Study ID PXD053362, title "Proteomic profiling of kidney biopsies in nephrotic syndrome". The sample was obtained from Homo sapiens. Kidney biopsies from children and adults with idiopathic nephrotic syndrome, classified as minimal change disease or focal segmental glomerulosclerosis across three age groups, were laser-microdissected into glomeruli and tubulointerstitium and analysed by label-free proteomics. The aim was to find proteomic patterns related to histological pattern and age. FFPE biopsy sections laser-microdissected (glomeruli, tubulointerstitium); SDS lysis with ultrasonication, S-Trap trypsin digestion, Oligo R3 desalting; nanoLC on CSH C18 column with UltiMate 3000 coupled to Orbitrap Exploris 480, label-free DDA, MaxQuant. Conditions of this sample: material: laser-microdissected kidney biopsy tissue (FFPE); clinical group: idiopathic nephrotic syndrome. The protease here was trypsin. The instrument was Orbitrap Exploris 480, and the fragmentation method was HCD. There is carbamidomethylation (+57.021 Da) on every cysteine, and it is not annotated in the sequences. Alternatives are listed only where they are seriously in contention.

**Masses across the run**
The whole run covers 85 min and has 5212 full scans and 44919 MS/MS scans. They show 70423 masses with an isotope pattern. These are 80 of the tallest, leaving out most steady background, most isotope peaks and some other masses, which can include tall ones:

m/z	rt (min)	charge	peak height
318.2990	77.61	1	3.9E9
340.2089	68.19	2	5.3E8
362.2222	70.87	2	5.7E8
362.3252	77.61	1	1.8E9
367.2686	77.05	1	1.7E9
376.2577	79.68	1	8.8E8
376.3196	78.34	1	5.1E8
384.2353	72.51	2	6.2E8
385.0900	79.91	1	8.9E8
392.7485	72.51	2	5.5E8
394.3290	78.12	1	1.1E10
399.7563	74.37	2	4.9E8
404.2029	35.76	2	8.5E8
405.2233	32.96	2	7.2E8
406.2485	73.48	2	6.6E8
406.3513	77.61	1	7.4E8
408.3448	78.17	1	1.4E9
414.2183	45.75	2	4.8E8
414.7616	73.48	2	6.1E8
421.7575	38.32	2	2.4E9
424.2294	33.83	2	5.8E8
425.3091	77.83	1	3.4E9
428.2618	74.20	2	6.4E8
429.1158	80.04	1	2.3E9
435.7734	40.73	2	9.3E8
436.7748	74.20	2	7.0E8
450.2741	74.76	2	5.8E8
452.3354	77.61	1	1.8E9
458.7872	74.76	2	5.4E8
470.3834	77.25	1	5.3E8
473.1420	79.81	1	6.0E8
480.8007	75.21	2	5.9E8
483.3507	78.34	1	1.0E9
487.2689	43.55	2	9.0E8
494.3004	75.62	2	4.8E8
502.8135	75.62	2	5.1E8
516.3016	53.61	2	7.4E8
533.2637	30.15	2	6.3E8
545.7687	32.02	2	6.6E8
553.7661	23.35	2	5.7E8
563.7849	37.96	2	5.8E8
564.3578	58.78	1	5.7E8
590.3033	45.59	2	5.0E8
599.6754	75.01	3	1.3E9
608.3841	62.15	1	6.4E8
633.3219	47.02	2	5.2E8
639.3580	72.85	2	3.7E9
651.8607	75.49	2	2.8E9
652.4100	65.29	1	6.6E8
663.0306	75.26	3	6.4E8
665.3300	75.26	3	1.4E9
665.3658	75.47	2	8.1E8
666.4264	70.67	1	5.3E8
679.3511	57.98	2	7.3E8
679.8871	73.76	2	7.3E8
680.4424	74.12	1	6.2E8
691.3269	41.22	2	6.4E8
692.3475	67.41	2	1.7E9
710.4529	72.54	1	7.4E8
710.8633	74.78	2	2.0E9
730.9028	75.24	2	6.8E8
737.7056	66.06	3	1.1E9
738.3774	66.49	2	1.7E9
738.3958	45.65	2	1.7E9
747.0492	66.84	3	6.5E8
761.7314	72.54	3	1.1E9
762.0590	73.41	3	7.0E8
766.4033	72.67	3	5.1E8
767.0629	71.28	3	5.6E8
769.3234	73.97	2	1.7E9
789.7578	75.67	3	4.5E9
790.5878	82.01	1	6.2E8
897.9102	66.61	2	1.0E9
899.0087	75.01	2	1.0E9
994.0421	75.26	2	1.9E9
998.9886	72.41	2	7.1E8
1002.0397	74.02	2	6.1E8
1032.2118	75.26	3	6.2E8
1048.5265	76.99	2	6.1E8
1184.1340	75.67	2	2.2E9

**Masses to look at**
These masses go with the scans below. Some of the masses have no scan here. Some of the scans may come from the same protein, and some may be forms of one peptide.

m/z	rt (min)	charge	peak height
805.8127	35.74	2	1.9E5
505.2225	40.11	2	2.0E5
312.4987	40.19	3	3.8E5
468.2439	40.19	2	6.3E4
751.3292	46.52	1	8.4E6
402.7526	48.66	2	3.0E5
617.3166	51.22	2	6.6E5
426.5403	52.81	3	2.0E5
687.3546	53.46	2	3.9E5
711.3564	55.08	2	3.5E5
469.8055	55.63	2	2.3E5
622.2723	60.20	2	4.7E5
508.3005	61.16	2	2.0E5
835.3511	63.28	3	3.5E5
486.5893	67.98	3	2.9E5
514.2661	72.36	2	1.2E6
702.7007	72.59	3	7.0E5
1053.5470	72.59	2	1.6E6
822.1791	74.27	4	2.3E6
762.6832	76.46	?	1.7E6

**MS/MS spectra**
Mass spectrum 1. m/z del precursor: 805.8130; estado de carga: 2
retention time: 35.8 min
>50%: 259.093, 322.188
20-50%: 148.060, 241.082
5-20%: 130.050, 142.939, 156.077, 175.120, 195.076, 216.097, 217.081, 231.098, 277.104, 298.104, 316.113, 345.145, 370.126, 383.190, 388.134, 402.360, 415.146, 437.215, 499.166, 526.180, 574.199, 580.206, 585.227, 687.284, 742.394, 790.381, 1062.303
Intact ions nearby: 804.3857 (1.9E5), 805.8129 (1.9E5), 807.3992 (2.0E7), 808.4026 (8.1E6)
Fragment annotation: 130.050 is y1-H2O | 148.060 is y1 | 216.097 is int SQ | 217.081 is int ES | 231.098 is a2 | 241.082 is b2-H2O | 259.093 is b2 | 277.104 is y2 | 298.104 is int EEG-H2O | 316.113 is int EEG | 370.126 is b3-H2O | 388.134 is b3 | 499.166 is b4-H2O | 574.199 is b5 | 580.206 is y5 | 687.284 is b6
ID: EEEEGISQESSEEE
Confidence in the match: 99%

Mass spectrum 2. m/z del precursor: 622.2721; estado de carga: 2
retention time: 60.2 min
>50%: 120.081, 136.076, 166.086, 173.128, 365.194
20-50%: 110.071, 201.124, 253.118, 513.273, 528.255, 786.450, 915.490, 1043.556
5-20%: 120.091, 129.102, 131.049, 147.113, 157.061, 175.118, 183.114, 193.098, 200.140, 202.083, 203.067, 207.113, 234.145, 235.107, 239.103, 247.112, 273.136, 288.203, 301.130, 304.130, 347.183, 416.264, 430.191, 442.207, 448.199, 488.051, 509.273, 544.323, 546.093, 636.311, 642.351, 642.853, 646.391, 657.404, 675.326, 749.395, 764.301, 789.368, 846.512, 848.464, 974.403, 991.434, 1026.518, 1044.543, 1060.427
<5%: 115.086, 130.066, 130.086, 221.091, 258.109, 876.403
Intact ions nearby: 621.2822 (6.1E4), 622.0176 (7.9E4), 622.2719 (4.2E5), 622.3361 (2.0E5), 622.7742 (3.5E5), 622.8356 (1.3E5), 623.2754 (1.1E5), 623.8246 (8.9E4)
Fragment annotation: 110.071 is immonium H | 120.081 is immonium F | 136.076 is immonium Y | 166.086 is y1 | 200.140 is a2 | 202.083 is int NS | 203.067 is int SD | 235.107 is y2-H2O | 253.118 is y2 | 273.136 is int HY-CO | 301.130 is int HY | 347.183 is b3-H2O | 365.194 is b3 | 430.191 is b7-NH3 2+ | 448.199 is int HYF | 528.255 is b4 | 675.326 is b5 | 789.368 is b6 | 876.403 is b7 | 974.403 is b8-NH3 | 991.434 is b8
ID: NLHYFNSDSF
Confidence in the match: 99%

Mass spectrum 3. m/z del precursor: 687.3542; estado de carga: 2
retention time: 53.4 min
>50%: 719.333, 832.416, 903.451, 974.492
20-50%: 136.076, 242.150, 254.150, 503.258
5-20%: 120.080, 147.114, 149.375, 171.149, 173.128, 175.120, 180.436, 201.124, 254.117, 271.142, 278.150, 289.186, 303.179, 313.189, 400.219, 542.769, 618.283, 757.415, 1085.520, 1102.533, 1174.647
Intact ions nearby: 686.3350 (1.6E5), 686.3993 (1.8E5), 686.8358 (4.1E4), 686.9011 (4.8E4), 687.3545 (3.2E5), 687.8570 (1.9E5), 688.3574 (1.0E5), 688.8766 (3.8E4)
Fragment annotation: 173.128 is int SL-CO | 175.120 is y1 | 201.124 is int SL | 242.150 is int LQ | 254.150 is b3-H2O | 271.142 is int QAA | 303.179 is y2 | 313.189 is int LQA | 400.219 is b4 | 503.258 is y4 | 542.769 is y10-H2O 2+ | 618.283 is y5 | 719.333 is y6 | 832.416 is y7 | 903.451 is y8 | 974.492 is y9 | 1085.520 is y10-NH3
ID: ASLQAAITDAEQR
Confidence in the match: 99%

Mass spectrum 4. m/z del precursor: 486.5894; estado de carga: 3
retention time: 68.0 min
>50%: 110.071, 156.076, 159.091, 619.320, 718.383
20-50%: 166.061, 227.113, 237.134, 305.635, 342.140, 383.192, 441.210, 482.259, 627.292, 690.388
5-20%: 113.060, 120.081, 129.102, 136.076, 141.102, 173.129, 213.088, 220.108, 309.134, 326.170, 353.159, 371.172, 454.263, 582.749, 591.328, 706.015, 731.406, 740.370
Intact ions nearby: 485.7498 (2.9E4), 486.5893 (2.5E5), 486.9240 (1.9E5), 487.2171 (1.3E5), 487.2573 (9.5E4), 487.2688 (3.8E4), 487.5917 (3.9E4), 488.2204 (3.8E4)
Fragment annotation: 110.071 is immonium H | 156.076 is y1 | 159.091 is immonium W | 213.088 is int PD | 227.113 is y2 | 237.134 is b2 | 326.170 is int PDL | 342.140 is y3 | 383.192 is int PDLG | 441.210 is y4 | 482.259 is int PDLGV | 619.320 is b6 | 627.292 is y5 | 690.388 is a7 | 718.383 is b7 | 740.370 is y6
ID: VHPDLGVIWVDAH
Confidence in the match: 99%

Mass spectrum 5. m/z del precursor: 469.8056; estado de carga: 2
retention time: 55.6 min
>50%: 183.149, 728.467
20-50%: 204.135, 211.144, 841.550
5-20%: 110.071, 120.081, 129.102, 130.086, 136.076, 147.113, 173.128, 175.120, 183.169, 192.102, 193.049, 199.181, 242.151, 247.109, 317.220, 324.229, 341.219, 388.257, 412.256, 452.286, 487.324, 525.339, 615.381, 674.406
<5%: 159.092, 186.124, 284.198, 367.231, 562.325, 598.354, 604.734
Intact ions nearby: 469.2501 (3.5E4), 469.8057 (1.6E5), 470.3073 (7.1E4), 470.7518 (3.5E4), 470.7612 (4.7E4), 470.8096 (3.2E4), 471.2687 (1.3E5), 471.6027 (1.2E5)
Fragment annotation: 129.102 is y1-H2O | 130.086 is y1-NH3 | 147.113 is y1 | 183.149 is a2 | 186.124 is y2-H2O | 204.135 is y2 | 211.144 is b2 | 242.151 is int LQ | 284.198 is int VAL | 317.220 is y3 | 324.229 is b3 | 341.219 is int LQV | 388.257 is y4 | 412.256 is int LQVA | 452.286 is b4 | 487.324 is y5 | 598.354 is y6-NH3 | 615.381 is y6 | 728.467 is y7 | 841.550 is y8
ID: PILQVALGK
Confidence in the match: 99%

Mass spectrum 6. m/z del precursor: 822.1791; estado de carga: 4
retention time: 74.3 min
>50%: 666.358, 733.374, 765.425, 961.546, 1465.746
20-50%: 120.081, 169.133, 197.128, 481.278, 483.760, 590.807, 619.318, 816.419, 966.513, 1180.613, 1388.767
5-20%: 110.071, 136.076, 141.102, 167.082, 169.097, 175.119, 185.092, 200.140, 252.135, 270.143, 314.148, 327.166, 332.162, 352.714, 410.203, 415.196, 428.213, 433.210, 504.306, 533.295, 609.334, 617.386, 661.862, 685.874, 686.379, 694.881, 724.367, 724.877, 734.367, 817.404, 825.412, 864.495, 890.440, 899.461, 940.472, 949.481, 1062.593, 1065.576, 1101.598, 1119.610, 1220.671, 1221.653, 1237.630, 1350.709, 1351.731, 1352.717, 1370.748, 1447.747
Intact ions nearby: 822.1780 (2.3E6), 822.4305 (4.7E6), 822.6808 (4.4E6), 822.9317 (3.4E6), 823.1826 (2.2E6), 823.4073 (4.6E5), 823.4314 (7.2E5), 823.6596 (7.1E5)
Fragment annotation: 110.071 is immonium H | 120.081 is immonium F | 136.076 is immonium Y | 141.102 is int PA-CO | 167.082 is int PS-H2O | 169.097 is int PA | 169.133 is int PV-CO | 175.119 is y1 | 185.092 is int PS | 197.128 is int PV | 252.135 is int TPA-H2O | 270.143 is int TPA | 314.148 is int PSF-H2O | 327.166 is int PATG | 332.162 is int PSF | 352.714 is b6 2+ | 428.213 is int PATGT | 433.210 is int PSFT | 481.278 is y9 2+ | 483.760 is b8 2+ | 504.306 is b4 | 533.295 is b9 2+ | 590.807 is b10 2+ | 609.334 is y5 | 617.386 is b5 | 619.318 is b11 2+ | 666.358 is y6 | 685.874 is y14-H2O 2+ | 686.379 is y14-H2O 2+ iso1 | 694.881 is y14 2+ | 724.367 is b13-H2O 2+ | 733.374 is b13 2+ | 765.425 is y7 | 816.419 is b15-H2O 2+ | 825.412 is b15 2+ | 864.495 is y8 | 890.440 is b16-NH3 2+ | 940.472 is b17-H2O 2+ | 949.481 is b17 2+ | 961.546 is y9 | 966.513 is b8 | 1062.593 is y10 | 1065.576 is b9 | 1101.598 is y11-H2O | 1119.610 is y11 | 1180.613 is b10 | 1220.671 is y12 | 1237.630 is b11 | 1350.709 is b12 | 1370.748 is y14-H2O | 1388.767 is y14 | 1447.747 is b13-H2O | 1465.746 is b13
ID: RPIHLSFDVDGLDPSFTPATGTPVVGGLTYR
Confidence in the match: 99%

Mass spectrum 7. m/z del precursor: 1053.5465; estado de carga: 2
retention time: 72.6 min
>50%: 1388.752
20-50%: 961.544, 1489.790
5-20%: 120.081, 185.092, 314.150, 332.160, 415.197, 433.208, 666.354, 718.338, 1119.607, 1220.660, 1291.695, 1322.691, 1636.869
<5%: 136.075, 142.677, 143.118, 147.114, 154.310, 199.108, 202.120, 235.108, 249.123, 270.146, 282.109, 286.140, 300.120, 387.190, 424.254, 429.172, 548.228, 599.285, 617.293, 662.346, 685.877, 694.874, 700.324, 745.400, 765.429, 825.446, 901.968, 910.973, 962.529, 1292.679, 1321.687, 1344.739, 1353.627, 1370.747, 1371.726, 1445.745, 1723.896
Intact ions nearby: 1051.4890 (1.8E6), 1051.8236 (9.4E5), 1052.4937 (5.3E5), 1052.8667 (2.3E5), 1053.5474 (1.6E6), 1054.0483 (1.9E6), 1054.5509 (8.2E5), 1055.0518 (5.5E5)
Relative to scan 6, the neutral mass is about 1179.61 Da lighter. The peaks in common include that scan's y6, y7, y9, y11, y12, y14 and y14 2+. Moved by the same mass: that scan's b13 to 286.140 (b3 here).
Fragment annotation: 120.081 is immonium F | 136.075 is immonium Y | 143.118 is a2 | 185.092 is int PS | 199.108 is int TP | 235.108 is int SF | 249.123 is int FT | 270.146 is int TPA | 282.109 is int DPS-H2O | 286.140 is b3 | 300.120 is int DPS | 314.150 is int PSF-H2O | 332.160 is int PSF | 433.208 is int PSFT | 599.285 is b6-H2O | 617.293 is b6 | 666.354 is y6 | 685.877 is y14-H2O 2+ | 694.874 is y14 2+ | 700.324 is b7-H2O | 718.338 is b7 | 745.400 is y15 2+ | 765.429 is y7 | 901.968 is y18-H2O 2+ | 910.973 is y18 2+ | 961.544 is y9 | 1119.607 is y11 | 1220.660 is y12 | 1291.695 is y13 | 1370.747 is y14-H2O | 1371.726 is y14-NH3 | 1388.752 is y14 | 1489.790 is y15 | 1636.869 is y16 | 1723.896 is y17
ID: GLDPSFTPATGTPVVGGLTYR
Confidence in the match: 99%

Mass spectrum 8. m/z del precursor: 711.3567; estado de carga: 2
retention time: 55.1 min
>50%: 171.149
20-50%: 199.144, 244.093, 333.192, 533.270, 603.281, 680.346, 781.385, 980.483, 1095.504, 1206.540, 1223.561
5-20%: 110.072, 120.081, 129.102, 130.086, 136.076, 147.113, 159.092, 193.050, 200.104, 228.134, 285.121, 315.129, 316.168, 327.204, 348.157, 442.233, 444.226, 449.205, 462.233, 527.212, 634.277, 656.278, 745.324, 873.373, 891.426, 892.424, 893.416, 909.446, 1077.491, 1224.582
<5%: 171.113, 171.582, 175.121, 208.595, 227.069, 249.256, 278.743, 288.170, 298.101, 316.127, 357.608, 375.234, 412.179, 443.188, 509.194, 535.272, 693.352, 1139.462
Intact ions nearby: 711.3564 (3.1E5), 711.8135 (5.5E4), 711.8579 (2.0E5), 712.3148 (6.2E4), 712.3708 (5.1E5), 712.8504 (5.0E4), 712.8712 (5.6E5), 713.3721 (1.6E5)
Fragment annotation: 120.081 is immonium F | 129.102 is y1-H2O | 130.086 is y1-NH3 | 147.113 is y1 | 159.092 is immonium W | 171.149 is a2 | 199.144 is b2 | 200.104 is int AQ | 228.134 is int VQ | 244.093 is int QD | 315.129 is int QDA | 316.127 is int EW | 316.168 is y2-NH3 | 327.204 is b3 | 333.192 is y2 | 348.157 is int FAE | 442.233 is b4 | 443.188 is int QDAQ | 444.226 is y3-H2O | 449.205 is int TFAE | 462.233 is y3 | 533.270 is y4 | 603.281 is y10-H2O 2+ | 680.346 is y5 | 781.385 is y6 | 891.426 is y7-H2O | 892.424 is y7-NH3 | 909.446 is y7 | 980.483 is y8 | 1077.491 is y9-H2O | 1095.504 is y9 | 1206.540 is y10-NH3 | 1223.561 is y10
ID: VVQDAQTFAEWK
Confidence in the match: 99%

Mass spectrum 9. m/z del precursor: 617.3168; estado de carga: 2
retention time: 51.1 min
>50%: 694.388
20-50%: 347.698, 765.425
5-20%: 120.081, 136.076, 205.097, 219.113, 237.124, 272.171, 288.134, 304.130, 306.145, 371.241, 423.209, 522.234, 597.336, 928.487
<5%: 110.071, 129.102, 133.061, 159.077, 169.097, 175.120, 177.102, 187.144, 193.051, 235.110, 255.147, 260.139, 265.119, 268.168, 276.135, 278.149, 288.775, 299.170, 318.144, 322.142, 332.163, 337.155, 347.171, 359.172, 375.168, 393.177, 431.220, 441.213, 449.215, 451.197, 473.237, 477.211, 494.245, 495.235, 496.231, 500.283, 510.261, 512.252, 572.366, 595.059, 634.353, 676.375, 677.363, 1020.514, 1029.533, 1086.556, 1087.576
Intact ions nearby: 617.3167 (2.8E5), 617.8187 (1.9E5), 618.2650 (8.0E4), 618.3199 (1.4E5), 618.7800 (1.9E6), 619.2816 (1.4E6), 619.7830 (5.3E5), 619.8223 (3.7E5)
Fragment annotation: 120.081 is immonium F | 136.076 is immonium Y | 159.077 is int GT | 169.097 is int AP | 175.120 is y1 | 177.102 is a2 | 205.097 is b2 | 237.124 is int TY-CO | 255.147 is y2-NH3 | 265.119 is int TY | 272.171 is y2 | 278.149 is a3 | 288.134 is b3-H2O | 299.170 is y5 2+ | 304.130 is int GTY-H2O | 306.145 is b3 | 322.142 is int GTY | 332.163 is int YAP | 347.698 is y6 2+ | 371.241 is y3 | 393.177 is int GTYA | 451.197 is b4-H2O | 500.283 is y4 | 522.234 is b5-H2O | 597.336 is y5 | 676.375 is y6-H2O | 677.363 is y6-NH3 | 694.388 is y6 | 765.425 is y7 | 928.487 is y8 | 1029.533 is y9 | 1086.556 is y10
ID: FGTYAPPEVPR
Confidence in the match: 99%

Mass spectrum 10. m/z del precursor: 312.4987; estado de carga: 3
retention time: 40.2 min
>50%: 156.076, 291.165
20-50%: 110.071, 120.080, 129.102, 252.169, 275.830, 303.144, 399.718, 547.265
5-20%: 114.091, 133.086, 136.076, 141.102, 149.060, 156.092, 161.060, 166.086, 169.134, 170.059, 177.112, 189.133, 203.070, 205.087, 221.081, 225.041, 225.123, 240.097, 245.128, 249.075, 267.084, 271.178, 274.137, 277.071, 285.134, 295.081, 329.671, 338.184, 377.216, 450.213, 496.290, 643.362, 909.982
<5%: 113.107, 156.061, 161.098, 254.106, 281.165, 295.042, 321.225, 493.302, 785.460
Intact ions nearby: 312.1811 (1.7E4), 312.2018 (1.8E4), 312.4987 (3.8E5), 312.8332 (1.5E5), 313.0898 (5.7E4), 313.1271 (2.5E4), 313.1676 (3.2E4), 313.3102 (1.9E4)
Fragment annotation: 110.071 is immonium H | 120.080 is immonium F | 156.076 is y1 | 274.137 is y4 2+ | 285.134 is y2-H2O | 291.165 is prec-CH4SO 3+ | 303.144 is y2 | 329.671 is y5-NH3 2+ | 338.184 is y5 2+ | 450.213 is y3 | 547.265 is y4
ID: M(+15.99)IKPFFH
Confidence in the match: 99%

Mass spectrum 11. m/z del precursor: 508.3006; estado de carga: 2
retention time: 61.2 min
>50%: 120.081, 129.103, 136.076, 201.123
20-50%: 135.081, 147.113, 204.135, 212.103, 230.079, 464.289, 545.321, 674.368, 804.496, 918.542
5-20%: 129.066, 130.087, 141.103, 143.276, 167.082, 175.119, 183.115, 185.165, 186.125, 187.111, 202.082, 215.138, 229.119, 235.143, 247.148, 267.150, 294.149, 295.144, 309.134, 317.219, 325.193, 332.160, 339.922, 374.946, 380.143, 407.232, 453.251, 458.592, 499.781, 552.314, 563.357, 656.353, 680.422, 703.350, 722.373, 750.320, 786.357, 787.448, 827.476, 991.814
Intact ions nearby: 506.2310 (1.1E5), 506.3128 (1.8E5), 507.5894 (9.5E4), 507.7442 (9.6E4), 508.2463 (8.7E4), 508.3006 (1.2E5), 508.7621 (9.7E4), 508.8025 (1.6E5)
Fragment annotation: 120.081 is immonium F | 129.103 is y1-H2O | 130.087 is y1-NH3 | 147.113 is y1 | 186.125 is y2-H2O | 187.111 is y2-NH3 | 204.135 is y2 | 212.103 is b2 | 317.219 is y3 | 453.251 is b4 | 464.289 is y4 | 552.314 is b5 | 563.357 is y5 | 804.496 is y7 | 918.542 is y8
ID: PNLQVFLGK
Confidence in the match: 99%

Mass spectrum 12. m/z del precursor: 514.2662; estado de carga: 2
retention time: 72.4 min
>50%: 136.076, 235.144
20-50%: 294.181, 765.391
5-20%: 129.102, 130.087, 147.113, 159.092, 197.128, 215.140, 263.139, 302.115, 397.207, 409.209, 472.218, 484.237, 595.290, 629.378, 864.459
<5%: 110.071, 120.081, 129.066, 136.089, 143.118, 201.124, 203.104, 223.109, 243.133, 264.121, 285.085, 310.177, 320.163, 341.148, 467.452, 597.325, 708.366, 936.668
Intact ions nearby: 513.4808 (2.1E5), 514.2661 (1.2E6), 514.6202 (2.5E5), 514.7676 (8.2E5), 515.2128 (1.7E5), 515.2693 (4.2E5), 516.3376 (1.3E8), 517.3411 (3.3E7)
Fragment annotation: 120.081 is immonium F | 129.102 is y1-H2O | 130.087 is y1-NH3 | 136.076 is immonium Y | 147.113 is y1 | 159.092 is immonium W | 235.144 is a2 | 263.139 is b2 | 294.181 is y2 | 302.115 is int WD | 320.163 is b3 | 409.209 is y3 | 472.218 is int GLWD | 595.290 is y4 | 708.366 is y5 | 765.391 is y6 | 864.459 is y7
ID: YVGLWDFK
Confidence in the match: 99%

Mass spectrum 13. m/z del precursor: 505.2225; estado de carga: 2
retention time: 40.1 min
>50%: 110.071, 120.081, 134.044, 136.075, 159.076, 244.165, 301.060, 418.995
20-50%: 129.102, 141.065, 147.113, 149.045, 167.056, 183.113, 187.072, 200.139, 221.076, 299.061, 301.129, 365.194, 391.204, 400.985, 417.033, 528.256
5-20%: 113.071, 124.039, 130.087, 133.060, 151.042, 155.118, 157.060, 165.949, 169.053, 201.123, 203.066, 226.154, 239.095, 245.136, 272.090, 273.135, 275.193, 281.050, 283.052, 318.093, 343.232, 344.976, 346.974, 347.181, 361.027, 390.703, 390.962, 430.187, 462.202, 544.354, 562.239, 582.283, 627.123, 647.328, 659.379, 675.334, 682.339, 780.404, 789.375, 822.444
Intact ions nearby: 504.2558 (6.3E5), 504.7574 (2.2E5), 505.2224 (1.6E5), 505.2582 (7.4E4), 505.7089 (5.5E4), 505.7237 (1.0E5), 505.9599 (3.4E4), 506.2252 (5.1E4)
Relative to scan 2, this peptide measures about 234.10 Da lighter. Recurring here: that scan's b3, b4, b5 and b6.
Fragment annotation: 110.071 is immonium H | 120.081 is immonium F | 134.044 is y1 | 136.075 is immonium Y | 200.139 is a2 | 203.066 is y2-H2O | 221.076 is y2 | 318.093 is y3-NH3 | 347.181 is b3-H2O | 365.194 is b3 | 430.187 is b7-NH3 2+ | 528.256 is b4 | 562.239 is int HYFN | 647.328 is a5 | 675.334 is b5 | 789.375 is b6
ID: NLHYFNSD
Confidence in the match: 95%

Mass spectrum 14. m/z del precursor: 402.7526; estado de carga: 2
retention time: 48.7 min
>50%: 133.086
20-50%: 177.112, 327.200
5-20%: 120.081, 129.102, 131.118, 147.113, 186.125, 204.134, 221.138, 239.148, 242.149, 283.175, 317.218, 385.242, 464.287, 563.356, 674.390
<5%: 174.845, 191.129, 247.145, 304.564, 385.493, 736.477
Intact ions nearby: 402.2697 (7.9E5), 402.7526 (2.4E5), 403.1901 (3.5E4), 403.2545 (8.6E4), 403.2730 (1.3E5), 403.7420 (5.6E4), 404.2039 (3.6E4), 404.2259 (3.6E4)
Compared with scan 11, the neutral mass is about 211.10 Da lighter. Recurring here: that scan's y1, y2, y3, y4 and y5. Shifted by that mass: that scan's b4 to 242.149 (b2 here).
Fragment annotation: 120.081 is immonium F | 129.102 is y1-H2O | 147.113 is y1 | 186.125 is y2-H2O | 204.134 is y2 | 242.149 is b2 | 317.218 is y3 | 464.287 is y4 | 563.356 is y5 | 674.390 is y6-NH3
ID: LQVFLGK
Confidence in the match: 99%

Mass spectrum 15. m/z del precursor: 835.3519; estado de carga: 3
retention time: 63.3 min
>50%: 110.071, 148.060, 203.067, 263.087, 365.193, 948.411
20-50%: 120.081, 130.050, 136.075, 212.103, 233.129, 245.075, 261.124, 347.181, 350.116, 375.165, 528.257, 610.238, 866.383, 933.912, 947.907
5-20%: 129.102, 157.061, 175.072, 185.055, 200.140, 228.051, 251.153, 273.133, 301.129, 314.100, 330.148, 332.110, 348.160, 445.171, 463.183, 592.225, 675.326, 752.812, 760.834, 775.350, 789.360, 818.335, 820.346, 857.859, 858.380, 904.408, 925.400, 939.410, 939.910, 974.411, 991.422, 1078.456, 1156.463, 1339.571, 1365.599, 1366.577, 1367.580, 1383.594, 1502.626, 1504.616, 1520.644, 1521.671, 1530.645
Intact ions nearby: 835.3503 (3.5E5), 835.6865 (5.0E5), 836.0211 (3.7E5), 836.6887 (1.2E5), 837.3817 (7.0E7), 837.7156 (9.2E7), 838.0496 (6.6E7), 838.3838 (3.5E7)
Against scan 2, the neutral mass is about 1260.50 Da heavier. The peaks in common include scan 2's b3, b4, b5, b6 and b8.
Fragment annotation: 110.071 is immonium H | 120.081 is immonium F | 130.050 is y1-H2O | 136.075 is immonium Y | 148.060 is y1 | 175.072 is int SD-CO | 185.055 is int SD-H2O | 200.140 is a2 | 203.067 is int SD | 212.103 is int PN | 233.129 is int YP-CO | 245.075 is y2-H2O | 261.124 is int YP | 263.087 is y2 | 273.133 is int HY-CO | 301.129 is int HY | 332.110 is y3-H2O | 347.181 is b3-H2O | 348.160 is b3-NH3 | 350.116 is y3 | 365.193 is b3 | 375.165 is int PNY | 463.183 is int PYSD | 528.257 is b4 | 592.225 is y5-H2O | 610.238 is y5 | 675.326 is b5 | 760.834 is b13 2+ | 789.360 is b6 | 857.859 is b15-NH3 2+ | 858.380 is b7-H2O | 866.383 is b15 2+ | 939.410 is b16-NH3 2+ | 939.910 is b16-NH3 2+ iso1 | 947.907 is b16 2+ | 948.411 is b16 2+ iso1 | 974.411 is b8-NH3 | 991.422 is b8 | 1078.456 is b9 | 1365.599 is b12-H2O | 1366.577 is b12-NH3 | 1383.594 is b12 | 1502.626 is b13-H2O | 1520.644 is b13
ID: NLHYFNSDSFASHPNYPYSDE
Confidence in the match: 99%

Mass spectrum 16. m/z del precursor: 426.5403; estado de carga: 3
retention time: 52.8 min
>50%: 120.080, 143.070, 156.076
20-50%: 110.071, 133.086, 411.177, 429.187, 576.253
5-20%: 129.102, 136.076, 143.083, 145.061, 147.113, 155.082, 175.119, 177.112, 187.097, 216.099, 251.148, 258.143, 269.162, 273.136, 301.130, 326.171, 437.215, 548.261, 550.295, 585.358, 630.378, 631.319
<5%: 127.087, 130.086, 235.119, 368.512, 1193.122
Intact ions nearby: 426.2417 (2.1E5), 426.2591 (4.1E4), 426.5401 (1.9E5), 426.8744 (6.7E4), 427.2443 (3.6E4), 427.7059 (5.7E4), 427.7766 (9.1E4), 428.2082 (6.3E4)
Fragment annotation: 110.071 is immonium H | 120.080 is immonium F | 136.076 is immonium Y | 145.061 is int SG | 156.076 is y1 | 216.099 is int ASG | 251.148 is y2-H2O | 269.162 is y2 | 273.136 is a2 | 301.130 is b2 | 411.177 is b3-H2O | 429.187 is b3 | 548.261 is a4 | 576.253 is b4 | 631.319 is y6
ID: HYQFASGAFLH
Confidence in the match: 99%

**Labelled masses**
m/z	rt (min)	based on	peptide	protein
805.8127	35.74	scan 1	EEEEGISQESSEEE	HMGA1
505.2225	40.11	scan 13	NLHYFNSD	AKR1C3
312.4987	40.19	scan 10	M(+15.99)IKPFFH	TXN
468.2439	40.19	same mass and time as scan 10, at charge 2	M(+15.99)IKPFFH	TXN
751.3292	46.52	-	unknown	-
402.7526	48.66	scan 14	LQVFLGK	KLK6
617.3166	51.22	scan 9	FGTYAPPEVPR	AKR1C3 (or a close relative)
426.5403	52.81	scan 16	HYQFASGAFLH	PDCD6IP
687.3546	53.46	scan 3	ASLQAAITDAEQR	KRT78 (or a close relative), a contaminant
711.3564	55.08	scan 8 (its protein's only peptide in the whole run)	VVQDAQTFAEWK	NAGA (rests on one peptide)
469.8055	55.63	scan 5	PILQVALGK	KLK14
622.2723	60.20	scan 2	NLHYFNSDSF	AKR1C3
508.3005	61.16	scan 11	PNLQVFLGK	KLK6
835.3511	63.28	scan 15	NLHYFNSDSFASHPNYPYSDE	AKR1C3
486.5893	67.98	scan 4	VHPDLGVIWVDAH	ARG1
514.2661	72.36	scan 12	YVGLWDFK	PTK6
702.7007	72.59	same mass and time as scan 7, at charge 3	GLDPSFTPATGTPVVGGLTYR	ARG1
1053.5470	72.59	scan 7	GLDPSFTPATGTPVVGGLTYR	ARG1
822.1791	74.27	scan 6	RPIHLSFDVDGLDPSFTPATGTPVVGGLTYR	ARG1
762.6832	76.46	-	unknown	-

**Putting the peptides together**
- Scans 2, 9, 13 and 15: 4 peptides of Aldo-keto reductase family 1 member C3 (AKR1C3, P42330). These scans cover residues 21-31 and 302-322 of its 323 residues. 1 of the peptides could also come from a close relative.
- Scans 4, 6 and 7: 3 peptides of Arginase-1 (ARG1, P05089). These scans cover residues 114-126 and 225-255 of its 322 residues.
- Scans 11 and 14: 2 peptides of Kallikrein-6 (KLK6, Q92876). These scans cover residues 66-74 of its 244 residues.